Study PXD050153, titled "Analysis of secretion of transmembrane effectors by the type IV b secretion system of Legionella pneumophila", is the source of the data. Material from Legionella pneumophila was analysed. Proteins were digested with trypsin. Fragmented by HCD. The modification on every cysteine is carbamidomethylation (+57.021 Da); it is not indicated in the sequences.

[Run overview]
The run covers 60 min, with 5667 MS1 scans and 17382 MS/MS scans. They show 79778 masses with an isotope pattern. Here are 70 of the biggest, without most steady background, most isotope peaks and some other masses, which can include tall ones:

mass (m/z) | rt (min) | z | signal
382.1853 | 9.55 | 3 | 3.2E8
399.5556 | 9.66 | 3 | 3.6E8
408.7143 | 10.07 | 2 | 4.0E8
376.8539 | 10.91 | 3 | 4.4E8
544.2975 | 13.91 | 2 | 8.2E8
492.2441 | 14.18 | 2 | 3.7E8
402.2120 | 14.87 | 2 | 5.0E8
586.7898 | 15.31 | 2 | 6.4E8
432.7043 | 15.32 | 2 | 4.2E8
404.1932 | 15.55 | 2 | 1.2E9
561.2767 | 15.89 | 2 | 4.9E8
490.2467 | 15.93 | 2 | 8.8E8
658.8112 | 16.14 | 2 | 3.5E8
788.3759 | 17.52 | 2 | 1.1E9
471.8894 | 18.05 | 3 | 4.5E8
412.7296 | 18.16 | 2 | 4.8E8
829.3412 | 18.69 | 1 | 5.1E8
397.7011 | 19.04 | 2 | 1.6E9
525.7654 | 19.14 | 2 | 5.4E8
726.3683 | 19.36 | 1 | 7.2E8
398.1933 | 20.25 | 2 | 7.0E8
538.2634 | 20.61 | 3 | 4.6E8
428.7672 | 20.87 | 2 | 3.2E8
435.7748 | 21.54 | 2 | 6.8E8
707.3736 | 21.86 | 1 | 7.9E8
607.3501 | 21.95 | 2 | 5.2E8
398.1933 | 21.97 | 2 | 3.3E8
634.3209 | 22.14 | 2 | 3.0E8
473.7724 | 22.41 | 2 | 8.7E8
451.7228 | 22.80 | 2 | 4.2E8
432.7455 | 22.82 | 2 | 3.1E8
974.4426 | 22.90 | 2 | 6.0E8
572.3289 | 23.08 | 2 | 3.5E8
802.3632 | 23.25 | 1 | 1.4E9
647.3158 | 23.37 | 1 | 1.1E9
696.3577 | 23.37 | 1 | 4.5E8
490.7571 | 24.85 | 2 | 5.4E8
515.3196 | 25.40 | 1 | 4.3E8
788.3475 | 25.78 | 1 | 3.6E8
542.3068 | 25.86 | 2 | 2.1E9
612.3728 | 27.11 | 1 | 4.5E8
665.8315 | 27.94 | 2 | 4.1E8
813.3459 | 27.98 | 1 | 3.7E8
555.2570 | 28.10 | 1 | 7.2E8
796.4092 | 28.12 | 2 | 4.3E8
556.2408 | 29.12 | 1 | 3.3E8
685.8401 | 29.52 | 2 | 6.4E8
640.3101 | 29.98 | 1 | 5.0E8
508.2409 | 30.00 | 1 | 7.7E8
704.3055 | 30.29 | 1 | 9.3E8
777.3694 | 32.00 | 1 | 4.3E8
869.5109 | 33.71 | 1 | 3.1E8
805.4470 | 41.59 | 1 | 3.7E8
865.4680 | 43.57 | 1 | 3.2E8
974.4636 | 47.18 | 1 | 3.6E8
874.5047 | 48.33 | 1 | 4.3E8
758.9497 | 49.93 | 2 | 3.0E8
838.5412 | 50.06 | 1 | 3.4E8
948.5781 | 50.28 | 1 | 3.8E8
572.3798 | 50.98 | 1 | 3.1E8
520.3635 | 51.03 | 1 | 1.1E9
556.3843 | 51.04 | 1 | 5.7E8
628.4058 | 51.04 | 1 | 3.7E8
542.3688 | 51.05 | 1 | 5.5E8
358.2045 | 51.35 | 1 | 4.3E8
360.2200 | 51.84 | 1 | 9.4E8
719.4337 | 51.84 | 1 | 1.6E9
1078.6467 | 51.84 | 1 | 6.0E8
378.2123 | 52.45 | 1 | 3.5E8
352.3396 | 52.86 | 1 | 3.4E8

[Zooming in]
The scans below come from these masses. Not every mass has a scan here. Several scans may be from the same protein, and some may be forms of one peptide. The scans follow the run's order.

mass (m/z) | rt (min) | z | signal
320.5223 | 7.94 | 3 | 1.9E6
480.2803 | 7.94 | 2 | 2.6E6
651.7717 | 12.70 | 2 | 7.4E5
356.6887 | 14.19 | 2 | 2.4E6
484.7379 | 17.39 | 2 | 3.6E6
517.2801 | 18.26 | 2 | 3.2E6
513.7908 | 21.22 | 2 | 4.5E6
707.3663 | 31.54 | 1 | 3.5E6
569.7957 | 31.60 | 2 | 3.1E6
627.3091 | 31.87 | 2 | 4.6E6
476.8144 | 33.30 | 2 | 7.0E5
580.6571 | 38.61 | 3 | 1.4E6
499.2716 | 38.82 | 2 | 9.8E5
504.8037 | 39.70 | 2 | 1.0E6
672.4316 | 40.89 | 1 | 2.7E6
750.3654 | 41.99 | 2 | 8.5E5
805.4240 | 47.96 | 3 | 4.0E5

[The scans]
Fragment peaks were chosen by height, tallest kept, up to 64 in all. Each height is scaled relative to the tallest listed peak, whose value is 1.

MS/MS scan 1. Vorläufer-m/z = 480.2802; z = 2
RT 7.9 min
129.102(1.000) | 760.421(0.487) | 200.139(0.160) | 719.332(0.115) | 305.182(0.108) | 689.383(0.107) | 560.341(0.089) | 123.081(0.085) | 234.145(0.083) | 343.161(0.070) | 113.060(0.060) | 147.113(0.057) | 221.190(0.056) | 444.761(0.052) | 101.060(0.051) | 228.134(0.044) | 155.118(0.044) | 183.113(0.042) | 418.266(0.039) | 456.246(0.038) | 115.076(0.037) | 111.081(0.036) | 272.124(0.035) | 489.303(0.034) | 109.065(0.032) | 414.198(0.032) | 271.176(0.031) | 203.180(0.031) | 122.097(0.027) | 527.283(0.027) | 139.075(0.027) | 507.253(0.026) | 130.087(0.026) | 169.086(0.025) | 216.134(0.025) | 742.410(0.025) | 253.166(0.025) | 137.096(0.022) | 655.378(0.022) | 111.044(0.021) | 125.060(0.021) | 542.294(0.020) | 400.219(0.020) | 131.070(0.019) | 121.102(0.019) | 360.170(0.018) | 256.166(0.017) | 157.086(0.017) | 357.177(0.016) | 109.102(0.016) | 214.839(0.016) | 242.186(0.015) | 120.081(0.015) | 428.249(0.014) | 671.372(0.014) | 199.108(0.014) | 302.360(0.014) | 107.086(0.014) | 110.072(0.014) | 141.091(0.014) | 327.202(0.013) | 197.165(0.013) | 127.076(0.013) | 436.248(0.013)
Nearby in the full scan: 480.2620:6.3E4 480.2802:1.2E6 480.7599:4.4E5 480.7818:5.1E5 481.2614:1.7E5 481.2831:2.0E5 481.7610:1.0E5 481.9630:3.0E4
Peptide: AKAEAAIASK
Reliability: near certain
Protein: ATP synthase epsilon chain (atpC, Q5ZRA2)
Ion assignments: 129.102 [y1-18] | 130.087 [y1-17] | 147.113 [y1] | 183.113 [b2-17] | 200.139 [b2] | 216.134 [y2-18] | 234.145 [y2] | 253.166 [b3-18] | 256.166 [int(AAI)] | 271.176 [b3] | 272.124 [int(AEA)] | 305.182 [y3] | 327.202 [int(AAIA)] | 343.161 [int(AEAA)] | 400.219 [b4] | 418.266 [y4] | 436.248 [y9-17^2] | 444.761 [y9^2] | 489.303 [y5] | 542.294 [b6] | 560.341 [y6] | 655.378 [b7] | 671.372 [y7-18] | 689.383 [y7] | 742.410 [y8-18] | 760.421 [y8]

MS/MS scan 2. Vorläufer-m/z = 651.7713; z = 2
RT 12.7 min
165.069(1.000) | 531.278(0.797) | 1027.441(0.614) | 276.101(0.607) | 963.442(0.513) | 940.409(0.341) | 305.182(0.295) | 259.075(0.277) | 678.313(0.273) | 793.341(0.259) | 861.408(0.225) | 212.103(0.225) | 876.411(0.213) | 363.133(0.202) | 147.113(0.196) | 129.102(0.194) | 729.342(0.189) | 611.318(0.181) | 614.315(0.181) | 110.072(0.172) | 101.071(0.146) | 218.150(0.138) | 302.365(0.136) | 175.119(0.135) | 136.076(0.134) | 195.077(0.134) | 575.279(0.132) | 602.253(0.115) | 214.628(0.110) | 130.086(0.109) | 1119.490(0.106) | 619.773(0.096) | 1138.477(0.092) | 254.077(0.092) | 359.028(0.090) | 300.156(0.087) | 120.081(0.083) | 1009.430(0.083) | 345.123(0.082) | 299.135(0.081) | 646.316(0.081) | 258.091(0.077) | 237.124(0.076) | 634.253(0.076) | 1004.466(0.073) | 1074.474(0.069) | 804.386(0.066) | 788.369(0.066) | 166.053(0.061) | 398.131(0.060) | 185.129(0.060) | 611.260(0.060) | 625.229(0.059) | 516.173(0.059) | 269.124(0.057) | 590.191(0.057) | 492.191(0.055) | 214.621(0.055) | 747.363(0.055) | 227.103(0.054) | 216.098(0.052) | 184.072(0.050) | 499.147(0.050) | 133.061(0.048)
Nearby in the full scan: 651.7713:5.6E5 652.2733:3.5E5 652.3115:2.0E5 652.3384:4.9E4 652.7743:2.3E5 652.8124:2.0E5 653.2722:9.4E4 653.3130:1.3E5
Peptide: M(+15.99)QSFDM(+15.99)PESAK
Reliability: near certain
Protein: Type IV secretion protein IcmL (JBJ86_10460, A0AAN5T1P1)
Ion assignments: 101.071 [Q immonium] | 120.081 [F immonium] | 129.102 [y1-18] | 130.086 [y1-17] | 147.113 [y1] | 212.103 [b2-64] | 216.098 [int(QS)] | 218.150 [y2] | 227.103 [int(PE)] | 258.091 [b2-18] | 259.075 [b2-17] | 276.101 [b2] | 299.135 [b3-64] | 305.182 [y3] | 345.123 [b3-18] | 363.133 [b3] | 492.191 [b4-18] | 531.278 [y5] | 614.315 [y6-64] | 619.773 [p-64^2] | 625.229 [b5] | 678.313 [y6] | 729.342 [y7-64] | 793.341 [y7] | 876.411 [y8-64] | 940.409 [y8] | 963.442 [y9-64] | 1009.430 [y9-18] | 1027.441 [y9] | 1138.477 [y10-17]

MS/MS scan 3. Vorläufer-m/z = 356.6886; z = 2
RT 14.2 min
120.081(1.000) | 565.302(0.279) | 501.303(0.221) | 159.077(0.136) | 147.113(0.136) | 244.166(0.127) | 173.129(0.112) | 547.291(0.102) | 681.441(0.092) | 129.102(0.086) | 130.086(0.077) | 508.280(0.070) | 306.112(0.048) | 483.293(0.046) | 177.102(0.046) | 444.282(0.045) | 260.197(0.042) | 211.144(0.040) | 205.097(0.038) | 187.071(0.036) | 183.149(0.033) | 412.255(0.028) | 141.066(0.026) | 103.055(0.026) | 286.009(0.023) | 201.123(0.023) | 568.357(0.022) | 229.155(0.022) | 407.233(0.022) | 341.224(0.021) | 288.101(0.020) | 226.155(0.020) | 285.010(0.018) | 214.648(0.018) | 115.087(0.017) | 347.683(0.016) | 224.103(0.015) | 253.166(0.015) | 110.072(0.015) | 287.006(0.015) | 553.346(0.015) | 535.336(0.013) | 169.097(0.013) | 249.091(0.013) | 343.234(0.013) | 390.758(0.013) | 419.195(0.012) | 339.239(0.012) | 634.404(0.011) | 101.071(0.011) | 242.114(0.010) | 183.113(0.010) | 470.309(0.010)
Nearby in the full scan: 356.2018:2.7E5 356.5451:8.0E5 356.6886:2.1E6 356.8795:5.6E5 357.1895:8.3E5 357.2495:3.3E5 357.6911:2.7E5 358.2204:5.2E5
Peptide: unidentified

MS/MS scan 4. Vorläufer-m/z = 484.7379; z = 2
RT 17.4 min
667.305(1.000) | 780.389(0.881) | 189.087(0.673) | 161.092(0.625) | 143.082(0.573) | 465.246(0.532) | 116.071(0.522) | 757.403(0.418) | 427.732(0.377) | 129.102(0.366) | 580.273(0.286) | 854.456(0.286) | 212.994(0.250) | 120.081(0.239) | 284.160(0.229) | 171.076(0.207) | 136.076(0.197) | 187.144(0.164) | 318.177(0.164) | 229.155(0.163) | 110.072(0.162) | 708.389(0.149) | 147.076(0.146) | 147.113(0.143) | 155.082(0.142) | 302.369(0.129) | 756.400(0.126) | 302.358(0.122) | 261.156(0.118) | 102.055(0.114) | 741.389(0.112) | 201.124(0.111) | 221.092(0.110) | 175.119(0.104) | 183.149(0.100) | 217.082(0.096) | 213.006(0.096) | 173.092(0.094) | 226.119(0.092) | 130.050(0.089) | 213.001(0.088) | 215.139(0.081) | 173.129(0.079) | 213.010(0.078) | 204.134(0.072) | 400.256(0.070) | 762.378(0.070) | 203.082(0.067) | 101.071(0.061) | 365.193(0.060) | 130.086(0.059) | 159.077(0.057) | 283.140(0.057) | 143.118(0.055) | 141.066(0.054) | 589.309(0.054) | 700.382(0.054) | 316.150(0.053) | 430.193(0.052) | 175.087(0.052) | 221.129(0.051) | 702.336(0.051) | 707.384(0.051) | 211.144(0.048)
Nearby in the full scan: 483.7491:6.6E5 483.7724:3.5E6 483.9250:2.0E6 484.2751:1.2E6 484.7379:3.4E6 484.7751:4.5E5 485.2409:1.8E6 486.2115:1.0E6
Peptide: STLSDFGNK
Reliability: near certain
Protein: Type IV secretion protein IcmL (JBJ86_10460, A0AAN5T1P1)
Ion assignments: 120.081 [F immonium] | 129.102 [y1-18] | 130.086 [y1-17] | 147.113 [y1] | 161.092 [a2] | 171.076 [b2-18] | 173.129 [int(LS-28)] | 187.144 [int(TL-28)] | 189.087 [b2] | 201.124 [int(LS)] | 215.139 [int(TL)] | 261.156 [y2] | 284.160 [b3-18] | 316.150 [int(LSD)] | 318.177 [y3] | 465.246 [y4] | 580.273 [y5] | 667.305 [y6] | 762.378 [y7-18] | 780.389 [y7]

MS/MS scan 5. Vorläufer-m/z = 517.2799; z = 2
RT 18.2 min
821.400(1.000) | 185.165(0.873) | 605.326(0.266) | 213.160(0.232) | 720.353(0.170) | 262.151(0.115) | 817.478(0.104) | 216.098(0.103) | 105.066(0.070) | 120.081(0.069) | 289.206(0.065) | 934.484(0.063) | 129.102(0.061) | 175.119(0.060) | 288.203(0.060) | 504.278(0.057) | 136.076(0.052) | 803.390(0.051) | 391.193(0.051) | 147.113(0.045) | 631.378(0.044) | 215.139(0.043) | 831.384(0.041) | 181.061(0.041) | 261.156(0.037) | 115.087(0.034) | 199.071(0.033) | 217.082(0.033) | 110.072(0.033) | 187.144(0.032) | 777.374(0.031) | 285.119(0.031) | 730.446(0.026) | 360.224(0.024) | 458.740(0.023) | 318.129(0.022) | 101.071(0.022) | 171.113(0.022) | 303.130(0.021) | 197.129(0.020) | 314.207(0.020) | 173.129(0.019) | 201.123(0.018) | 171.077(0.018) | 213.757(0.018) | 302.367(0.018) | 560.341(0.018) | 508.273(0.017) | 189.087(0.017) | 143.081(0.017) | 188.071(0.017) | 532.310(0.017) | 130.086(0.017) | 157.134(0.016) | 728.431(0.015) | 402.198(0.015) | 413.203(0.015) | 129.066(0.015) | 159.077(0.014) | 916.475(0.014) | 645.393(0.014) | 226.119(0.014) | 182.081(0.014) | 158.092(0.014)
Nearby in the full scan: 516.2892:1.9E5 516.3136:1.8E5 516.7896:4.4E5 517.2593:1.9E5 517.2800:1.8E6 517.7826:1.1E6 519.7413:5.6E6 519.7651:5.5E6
Peptide: VITDTLESR
Reliability: near certain
Protein: Glutamine--fructose-6-phosphate aminotransferase [isomerizing] (glmS, Q5ZRP4)
Ion assignments: 158.092 [y1-17] | 175.119 [y1] | 185.165 [a2] | 187.144 [int(IT-28)] | 189.087 [int(TD-28)] | 197.129 [int(IT-18)] | 199.071 [int(TD-18)] | 213.160 [b2] | 215.139 [int(IT)] | 217.082 [int(TD)] | 262.151 [y2] | 314.207 [b3] | 318.129 [int(TDT)] | 391.193 [y3] | 402.198 [y7-18^2] | 458.740 [y8-18^2] | 504.278 [y4] | 508.273 [p-18^2] | 605.326 [y5] | 720.353 [y6] | 803.390 [y7-18] | 821.400 [y7] | 916.475 [y8-18] | 934.484 [y8]

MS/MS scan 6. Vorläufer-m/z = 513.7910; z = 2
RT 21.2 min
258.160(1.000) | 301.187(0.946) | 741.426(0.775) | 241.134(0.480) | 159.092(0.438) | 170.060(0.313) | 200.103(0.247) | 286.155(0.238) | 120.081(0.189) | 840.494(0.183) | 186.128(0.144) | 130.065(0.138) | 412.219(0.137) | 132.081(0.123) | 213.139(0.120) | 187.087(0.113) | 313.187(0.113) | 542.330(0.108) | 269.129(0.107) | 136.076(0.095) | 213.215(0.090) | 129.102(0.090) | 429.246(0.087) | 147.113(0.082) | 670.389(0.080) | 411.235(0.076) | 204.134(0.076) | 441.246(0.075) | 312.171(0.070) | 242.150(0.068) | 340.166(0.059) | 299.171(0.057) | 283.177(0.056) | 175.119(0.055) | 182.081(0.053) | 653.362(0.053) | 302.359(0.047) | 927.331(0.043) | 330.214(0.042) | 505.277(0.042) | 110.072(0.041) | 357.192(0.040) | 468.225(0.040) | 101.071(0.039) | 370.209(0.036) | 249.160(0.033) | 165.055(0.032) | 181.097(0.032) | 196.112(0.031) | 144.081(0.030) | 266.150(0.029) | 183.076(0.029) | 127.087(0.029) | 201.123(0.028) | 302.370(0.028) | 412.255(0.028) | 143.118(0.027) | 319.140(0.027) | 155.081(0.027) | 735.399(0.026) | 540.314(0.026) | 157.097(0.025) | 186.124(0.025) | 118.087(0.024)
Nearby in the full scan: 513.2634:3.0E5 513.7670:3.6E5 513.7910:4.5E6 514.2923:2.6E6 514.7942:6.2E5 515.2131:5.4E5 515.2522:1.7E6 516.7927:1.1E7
Peptide: WVAQIQPGK
Reliability: near certain
Protein: Large ribosomal subunit protein uL16 (rplP, Q5ZYN6)
Ion assignments: 101.071 [Q immonium] | 127.087 [int(PG-28)] | 129.102 [y1-18] | 147.113 [y1] | 155.081 [int(PG)] | 159.092 [W immonium] | 186.124 [y2-18] | 200.103 [int(AQ)] | 204.134 [y2] | 242.150 [int(QI)] | 258.160 [a2] | 283.177 [y3-18] | 286.155 [b2] | 299.171 [int(VAQ)] | 301.187 [y3] | 313.187 [int(AQI)] | 357.192 [b3] | 370.209 [int(QIQ)] | 411.235 [y4-18] | 412.219 [y4-17] | 412.255 [int(VAQI)] | 429.246 [y4] | 441.246 [int(AQIQ)] | 468.225 [b4-17] | 505.277 [p-17^2] | 542.330 [y5] | 653.362 [y6-17] | 670.389 [y6] | 741.426 [y7] | 840.494 [y8]

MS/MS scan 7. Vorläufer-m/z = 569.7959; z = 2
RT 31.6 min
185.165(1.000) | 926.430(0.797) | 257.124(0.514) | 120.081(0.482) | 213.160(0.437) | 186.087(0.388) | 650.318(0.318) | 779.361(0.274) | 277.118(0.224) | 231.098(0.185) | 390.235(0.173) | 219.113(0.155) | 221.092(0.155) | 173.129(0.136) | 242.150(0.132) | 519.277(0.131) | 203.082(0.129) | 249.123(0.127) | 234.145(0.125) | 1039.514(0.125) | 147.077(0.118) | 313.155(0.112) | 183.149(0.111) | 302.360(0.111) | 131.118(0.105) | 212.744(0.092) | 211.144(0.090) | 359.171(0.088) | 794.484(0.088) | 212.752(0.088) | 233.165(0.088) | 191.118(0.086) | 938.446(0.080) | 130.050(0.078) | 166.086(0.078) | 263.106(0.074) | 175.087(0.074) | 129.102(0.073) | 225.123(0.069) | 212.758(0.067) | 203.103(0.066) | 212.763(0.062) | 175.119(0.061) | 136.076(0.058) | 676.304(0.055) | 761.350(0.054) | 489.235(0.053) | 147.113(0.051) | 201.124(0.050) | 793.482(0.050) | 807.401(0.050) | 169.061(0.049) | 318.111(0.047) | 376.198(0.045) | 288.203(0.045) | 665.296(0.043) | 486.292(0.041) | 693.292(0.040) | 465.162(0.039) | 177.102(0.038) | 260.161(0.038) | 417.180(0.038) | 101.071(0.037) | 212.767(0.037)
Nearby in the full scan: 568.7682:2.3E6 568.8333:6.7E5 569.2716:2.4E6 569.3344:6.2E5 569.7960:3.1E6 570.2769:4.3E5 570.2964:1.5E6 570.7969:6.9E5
Peptide: VLFEMEGVSK
Reliability: near certain
Protein: Large ribosomal subunit protein uL16 (rplP, Q5ZYN6)
Ion assignments: 120.081 [F immonium] | 129.102 [y1-18] | 147.113 [y1] | 185.165 [a2] | 213.160 [b2] | 234.145 [y2] | 249.123 [int(FE-28)] | 277.118 [int(FE)] | 318.111 [int(MEG)] | 390.235 [y4] | 417.180 [int(MEGV)] | 519.277 [y5] | 650.318 [y6] | 761.350 [y7-18] | 779.361 [y7] | 926.430 [y8] | 1039.514 [y9]

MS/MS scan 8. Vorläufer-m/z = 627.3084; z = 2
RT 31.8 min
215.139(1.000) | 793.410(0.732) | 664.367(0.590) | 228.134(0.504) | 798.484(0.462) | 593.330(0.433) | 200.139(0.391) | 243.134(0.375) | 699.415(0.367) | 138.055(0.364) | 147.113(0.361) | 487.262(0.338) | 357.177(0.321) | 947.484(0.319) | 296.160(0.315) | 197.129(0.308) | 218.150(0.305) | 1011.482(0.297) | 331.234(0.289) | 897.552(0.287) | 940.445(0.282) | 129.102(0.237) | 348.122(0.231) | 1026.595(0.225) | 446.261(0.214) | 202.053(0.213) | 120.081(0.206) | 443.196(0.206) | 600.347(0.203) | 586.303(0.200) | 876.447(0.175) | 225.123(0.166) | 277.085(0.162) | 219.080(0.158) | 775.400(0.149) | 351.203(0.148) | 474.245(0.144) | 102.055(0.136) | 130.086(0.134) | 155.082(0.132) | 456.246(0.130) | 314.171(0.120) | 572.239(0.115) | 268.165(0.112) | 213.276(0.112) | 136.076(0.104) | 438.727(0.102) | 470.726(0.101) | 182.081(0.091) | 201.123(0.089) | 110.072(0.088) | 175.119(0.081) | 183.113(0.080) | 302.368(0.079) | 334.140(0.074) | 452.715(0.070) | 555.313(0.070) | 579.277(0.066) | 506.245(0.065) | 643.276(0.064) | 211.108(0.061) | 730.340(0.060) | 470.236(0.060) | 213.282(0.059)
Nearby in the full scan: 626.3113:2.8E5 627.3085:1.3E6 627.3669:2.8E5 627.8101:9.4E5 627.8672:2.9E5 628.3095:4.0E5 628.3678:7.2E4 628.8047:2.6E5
Peptide: ELAM(+15.99)EAFDLAK
Reliability: near certain
Protein: Large ribosomal subunit protein uL16 (rplP, Q5ZYN6)
Ion assignments: 102.055 [a1] | 120.081 [F immonium] | 129.102 [y1-18] | 130.086 [y1-17] | 147.113 [y1] | 200.139 [y2-18] | 201.123 [y2-17] | 215.139 [a2] | 218.150 [y2] | 219.080 [int(AM(+15.99))] | 225.123 [b2-18] | 243.134 [b2] | 277.085 [int(M(+15.99)E)] | 296.160 [b3-18] | 314.171 [b3] | 331.234 [y3] | 334.140 [int(AFD)] | 348.122 [int(AM(+15.99)E)] | 438.727 [y8-64^2] | 443.196 [b4-18] | 446.261 [y4] | 470.726 [y8^2] | 474.245 [y9-64^2] | 506.245 [y9^2] | 572.239 [b5-18] | 593.330 [y5] | 643.276 [b6-18] | 664.367 [y6] | 775.400 [y7-18] | 793.410 [y7] | 876.447 [y8-64] | 940.445 [y8] | 947.484 [y9-64] | 1011.482 [y9]

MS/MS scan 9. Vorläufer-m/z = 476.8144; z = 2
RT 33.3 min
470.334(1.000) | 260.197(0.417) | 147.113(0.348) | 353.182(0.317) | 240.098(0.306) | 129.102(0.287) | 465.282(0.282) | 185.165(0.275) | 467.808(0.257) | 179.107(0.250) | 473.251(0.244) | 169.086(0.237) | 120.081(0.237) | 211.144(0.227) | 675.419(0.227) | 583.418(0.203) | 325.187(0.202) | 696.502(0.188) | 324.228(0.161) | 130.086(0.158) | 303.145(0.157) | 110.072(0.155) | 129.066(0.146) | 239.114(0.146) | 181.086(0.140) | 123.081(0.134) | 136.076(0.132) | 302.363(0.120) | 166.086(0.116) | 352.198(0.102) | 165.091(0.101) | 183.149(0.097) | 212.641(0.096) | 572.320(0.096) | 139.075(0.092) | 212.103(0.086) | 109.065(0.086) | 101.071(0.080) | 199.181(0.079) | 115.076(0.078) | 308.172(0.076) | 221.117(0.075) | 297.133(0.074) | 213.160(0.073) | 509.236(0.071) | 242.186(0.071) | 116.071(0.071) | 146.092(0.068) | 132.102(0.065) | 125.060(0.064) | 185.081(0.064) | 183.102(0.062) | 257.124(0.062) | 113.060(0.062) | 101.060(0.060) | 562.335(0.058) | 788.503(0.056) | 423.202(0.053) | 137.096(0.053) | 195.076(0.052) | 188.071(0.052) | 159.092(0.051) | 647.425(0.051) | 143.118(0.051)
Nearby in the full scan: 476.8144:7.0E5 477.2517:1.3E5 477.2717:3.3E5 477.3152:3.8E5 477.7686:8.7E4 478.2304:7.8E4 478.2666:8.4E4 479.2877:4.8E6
Peptide: QQIIPILK
Reliability: near certain
Protein: MFS transporter (I8Y58_000095, A0AAN5KNF9)
Ion assignments: 101.071 [a1] | 129.102 [y1-18] | 130.086 [y1-17] | 147.113 [y1] | 183.149 [int(IP-28)] | 211.144 [int(IP)] | 239.114 [b2-18] | 240.098 [b2-17] | 242.186 [y2-18] | 257.124 [b2] | 260.197 [y2] | 324.228 [int(IIP)] | 352.198 [b3-18] | 353.182 [b3-17] | 465.282 [b4-18] | 467.808 [p-18^2] | 470.334 [y4] | 562.335 [b5-18] | 583.418 [y5] | 675.419 [b6-18] | 696.502 [y6] | 788.503 [b7-18]

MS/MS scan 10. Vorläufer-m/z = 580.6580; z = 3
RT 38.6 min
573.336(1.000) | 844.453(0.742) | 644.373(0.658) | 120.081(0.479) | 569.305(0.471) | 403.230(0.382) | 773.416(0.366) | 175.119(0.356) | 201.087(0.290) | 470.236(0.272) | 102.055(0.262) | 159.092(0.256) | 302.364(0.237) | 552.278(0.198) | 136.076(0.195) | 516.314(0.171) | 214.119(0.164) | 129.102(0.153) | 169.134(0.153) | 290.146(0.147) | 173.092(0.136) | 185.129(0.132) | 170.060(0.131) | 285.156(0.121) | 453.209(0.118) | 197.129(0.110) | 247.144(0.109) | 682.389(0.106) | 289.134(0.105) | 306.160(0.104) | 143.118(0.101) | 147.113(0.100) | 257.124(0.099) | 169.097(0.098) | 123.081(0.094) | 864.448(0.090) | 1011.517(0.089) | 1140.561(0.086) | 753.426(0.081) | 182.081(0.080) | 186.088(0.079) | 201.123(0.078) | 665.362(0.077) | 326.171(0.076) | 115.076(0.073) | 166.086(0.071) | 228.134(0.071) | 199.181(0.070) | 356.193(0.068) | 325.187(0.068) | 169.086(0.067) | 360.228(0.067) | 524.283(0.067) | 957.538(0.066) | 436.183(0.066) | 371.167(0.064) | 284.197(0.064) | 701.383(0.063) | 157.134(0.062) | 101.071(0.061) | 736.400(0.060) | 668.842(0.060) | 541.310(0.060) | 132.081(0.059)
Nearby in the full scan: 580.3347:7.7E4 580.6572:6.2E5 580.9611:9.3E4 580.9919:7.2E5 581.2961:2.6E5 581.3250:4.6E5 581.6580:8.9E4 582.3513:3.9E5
Peptide: EVPAGIN(+0.98)ATIKELLDR
Reliability: toss-up
Protein: RNA polymerase-associated protein RapA (rapA, A0AAP3MCS8), if the peptide is right
Ion assignments: 102.055 [a1] | 175.119 [y1] | 201.123 [a2] | 290.146 [y2] | 326.171 [b3] | 403.230 [y3] | 516.314 [y4]

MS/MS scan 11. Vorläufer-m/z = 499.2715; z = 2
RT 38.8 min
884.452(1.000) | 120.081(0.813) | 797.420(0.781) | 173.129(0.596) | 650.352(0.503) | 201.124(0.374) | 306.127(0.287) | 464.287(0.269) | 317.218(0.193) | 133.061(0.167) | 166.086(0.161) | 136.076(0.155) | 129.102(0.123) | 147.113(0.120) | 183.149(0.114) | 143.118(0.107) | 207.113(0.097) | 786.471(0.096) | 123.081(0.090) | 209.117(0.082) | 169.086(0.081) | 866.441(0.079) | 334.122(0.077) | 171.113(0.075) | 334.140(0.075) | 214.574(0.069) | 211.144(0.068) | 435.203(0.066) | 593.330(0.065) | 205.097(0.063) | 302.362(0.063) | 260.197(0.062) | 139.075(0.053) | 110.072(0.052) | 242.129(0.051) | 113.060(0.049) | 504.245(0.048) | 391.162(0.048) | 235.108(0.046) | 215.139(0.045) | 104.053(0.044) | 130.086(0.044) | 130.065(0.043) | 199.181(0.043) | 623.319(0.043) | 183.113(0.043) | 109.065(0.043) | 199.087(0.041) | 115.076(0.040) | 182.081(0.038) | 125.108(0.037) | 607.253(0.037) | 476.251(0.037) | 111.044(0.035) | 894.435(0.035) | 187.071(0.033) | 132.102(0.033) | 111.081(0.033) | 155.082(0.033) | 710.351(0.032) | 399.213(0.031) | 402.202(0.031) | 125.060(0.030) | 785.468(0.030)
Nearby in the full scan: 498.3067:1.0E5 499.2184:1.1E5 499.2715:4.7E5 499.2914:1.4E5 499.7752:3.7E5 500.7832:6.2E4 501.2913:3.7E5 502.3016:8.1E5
Peptide: ISFGEFGLK
Reliability: near certain
Protein: Large ribosomal subunit protein uL16 (rplP, Q5ZYN6)
Ion assignments: 120.081 [F immonium] | 129.102 [y1-18] | 130.086 [y1-17] | 143.118 [int(GL-28)] | 147.113 [y1] | 171.113 [int(GL)] | 173.129 [a2] | 183.113 [b2-18] | 187.071 [int(GE)] | 201.124 [b2] | 205.097 [int(FG)] | 207.113 [int(SF-28)] | 235.108 [int(SF)] | 260.197 [y2] | 317.218 [y3] | 334.140 [int(FGE)] | 391.162 [int(GEFG)] | 399.213 [y7^2] | 464.287 [y4] | 593.330 [y5] | 650.352 [y6] | 797.420 [y7] | 866.441 [y8-18] | 884.452 [y8]

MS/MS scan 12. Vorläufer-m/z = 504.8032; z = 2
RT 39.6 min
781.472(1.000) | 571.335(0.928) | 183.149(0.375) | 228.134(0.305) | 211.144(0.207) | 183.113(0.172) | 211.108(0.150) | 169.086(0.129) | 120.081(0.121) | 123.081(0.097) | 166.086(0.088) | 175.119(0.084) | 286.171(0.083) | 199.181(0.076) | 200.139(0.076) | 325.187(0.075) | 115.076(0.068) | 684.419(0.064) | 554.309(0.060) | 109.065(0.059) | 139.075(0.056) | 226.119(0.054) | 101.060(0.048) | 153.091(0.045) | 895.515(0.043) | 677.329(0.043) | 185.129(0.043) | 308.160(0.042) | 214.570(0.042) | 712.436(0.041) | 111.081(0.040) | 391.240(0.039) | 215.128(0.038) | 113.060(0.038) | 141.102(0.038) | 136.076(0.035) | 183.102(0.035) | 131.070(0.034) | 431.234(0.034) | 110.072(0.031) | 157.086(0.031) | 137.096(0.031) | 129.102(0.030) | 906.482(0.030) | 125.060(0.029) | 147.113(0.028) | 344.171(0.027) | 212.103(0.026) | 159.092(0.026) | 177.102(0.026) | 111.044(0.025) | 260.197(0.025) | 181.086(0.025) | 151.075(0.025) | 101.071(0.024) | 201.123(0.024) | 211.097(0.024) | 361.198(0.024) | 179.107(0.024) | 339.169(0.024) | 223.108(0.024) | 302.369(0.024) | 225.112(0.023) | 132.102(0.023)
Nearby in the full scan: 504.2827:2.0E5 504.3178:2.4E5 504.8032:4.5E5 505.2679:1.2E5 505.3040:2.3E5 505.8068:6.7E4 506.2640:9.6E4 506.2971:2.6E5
Peptide: INPLPLWR
Reliability: near certain
Protein: Type IV secretion protein IcmL (JBJ86_10460, A0AAN5T1P1)
Ion assignments: 159.092 [W immonium] | 175.119 [y1] | 183.149 [int(PL-28)] | 200.139 [a2] | 211.108 [b2-17] | 211.144 [int(PL)] | 212.103 [int(NP)] | 228.134 [b2] | 286.171 [y4^2] | 308.160 [b3-17] | 325.187 [b3] | 344.171 [y2-17] | 361.198 [y2] | 391.240 [y6^2] | 554.309 [y4-17] | 571.335 [y4] | 684.419 [y5] | 781.472 [y6] | 895.515 [y7]

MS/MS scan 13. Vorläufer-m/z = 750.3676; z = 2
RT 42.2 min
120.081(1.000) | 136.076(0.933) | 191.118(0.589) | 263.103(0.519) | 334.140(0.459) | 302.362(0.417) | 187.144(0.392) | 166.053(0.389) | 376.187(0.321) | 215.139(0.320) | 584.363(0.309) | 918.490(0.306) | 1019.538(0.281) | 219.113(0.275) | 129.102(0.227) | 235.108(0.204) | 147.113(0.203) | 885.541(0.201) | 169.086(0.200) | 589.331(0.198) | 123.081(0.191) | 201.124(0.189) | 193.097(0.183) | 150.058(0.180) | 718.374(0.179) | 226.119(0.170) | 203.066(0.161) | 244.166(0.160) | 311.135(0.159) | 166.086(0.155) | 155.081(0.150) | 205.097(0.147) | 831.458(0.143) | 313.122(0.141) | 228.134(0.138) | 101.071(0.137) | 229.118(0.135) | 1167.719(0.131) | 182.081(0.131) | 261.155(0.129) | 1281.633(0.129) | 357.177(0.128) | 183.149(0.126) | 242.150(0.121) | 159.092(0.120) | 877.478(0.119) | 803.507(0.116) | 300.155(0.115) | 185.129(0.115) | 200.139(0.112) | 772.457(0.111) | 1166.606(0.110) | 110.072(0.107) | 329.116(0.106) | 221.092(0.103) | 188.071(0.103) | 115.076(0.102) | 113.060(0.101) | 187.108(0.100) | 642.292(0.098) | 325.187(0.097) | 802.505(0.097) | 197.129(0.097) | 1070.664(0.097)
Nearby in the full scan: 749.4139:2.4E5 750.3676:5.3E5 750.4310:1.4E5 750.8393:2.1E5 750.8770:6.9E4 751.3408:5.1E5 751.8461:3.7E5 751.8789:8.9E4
Peptide: AFDFTSIESQLNK
Reliability: very likely
Protein: Type IV secretion protein IcmL (JBJ86_10460, A0AAN5T1P1)
Ion assignments: 101.071 [Q immonium] | 120.081 [F immonium] | 129.102 [y1-18] | 147.113 [y1] | 191.118 [a2] | 219.113 [b2] | 261.155 [y2] | 334.140 [b3] | 589.331 [y5] | 718.374 [y6] | 831.458 [y7] | 918.490 [y8] | 1019.538 [y9] | 1166.606 [y10] | 1281.633 [y11]

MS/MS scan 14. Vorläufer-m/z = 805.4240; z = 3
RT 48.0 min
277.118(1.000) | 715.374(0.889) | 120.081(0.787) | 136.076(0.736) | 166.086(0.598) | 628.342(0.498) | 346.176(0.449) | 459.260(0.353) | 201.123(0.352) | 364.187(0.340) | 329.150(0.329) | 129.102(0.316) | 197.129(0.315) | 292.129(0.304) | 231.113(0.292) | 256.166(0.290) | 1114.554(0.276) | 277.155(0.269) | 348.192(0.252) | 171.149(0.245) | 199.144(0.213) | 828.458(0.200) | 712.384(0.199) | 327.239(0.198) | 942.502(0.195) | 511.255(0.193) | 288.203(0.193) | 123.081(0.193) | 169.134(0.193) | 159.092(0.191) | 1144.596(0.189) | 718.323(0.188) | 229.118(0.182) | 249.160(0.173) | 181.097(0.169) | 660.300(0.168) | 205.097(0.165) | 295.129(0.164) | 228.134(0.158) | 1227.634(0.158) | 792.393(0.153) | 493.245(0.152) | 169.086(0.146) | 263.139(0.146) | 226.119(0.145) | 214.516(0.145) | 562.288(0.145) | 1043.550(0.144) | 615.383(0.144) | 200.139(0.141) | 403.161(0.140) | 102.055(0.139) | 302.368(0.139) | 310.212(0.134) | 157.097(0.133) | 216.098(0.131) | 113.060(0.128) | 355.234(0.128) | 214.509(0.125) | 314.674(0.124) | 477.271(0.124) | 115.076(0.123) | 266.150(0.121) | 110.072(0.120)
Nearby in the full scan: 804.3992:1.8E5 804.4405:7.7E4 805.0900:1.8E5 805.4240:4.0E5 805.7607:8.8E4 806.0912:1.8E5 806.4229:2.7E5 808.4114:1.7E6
Peptide: none found

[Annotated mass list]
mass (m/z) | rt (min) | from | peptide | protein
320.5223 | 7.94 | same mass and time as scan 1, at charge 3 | AKAEAAIASK | atpC
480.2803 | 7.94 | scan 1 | AKAEAAIASK | atpC
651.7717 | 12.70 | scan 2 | M(+15.99)QSFDM(+15.99)PESAK | Type IV secretion protein IcmL (A0AAN5T1P1)
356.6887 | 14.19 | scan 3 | no label | -
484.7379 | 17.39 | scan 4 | STLSDFGNK | Type IV secretion protein IcmL (A0AAN5T1P1)
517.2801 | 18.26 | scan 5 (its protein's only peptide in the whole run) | VITDTLESR | glmS (rests on one peptide)
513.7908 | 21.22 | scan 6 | WVAQIQPGK | rplP
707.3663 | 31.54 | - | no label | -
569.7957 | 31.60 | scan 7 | VLFEMEGVSK | rplP
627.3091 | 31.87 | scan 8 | ELAM(+15.99)EAFDLAK | rplP
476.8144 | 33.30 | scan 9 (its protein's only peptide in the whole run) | QQIIPILK | MFS transporter (A0AAN5KNF9) (rests on one peptide)
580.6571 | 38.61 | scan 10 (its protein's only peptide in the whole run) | EVPAGIN(+0.98)ATIKELLDR (only a guess) | rapA, if the peptide is right (rests on one peptide)
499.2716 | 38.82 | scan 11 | ISFGEFGLK | rplP
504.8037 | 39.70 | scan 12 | INPLPLWR | Type IV secretion protein IcmL (A0AAN5T1P1)
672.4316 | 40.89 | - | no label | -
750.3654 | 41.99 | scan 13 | AFDFTSIESQLNK | Type IV secretion protein IcmL (A0AAN5T1P1)
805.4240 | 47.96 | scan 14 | no label | -

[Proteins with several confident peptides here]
- Scans 2, 4, 12 and 13: 4 peptides of Type IV secretion protein IcmL (JBJ86_10460, A0AAN5T1P1). These scans cover residues 269-279, 300-308, 336-343 and 505-517 of its 620 residues.
- Scans 6, 7, 8 and 11: 4 peptides of Large ribosomal subunit protein uL16 (rplP, Q5ZYN6). These scans cover residues 27-35 and 93-122 of its 137 residues.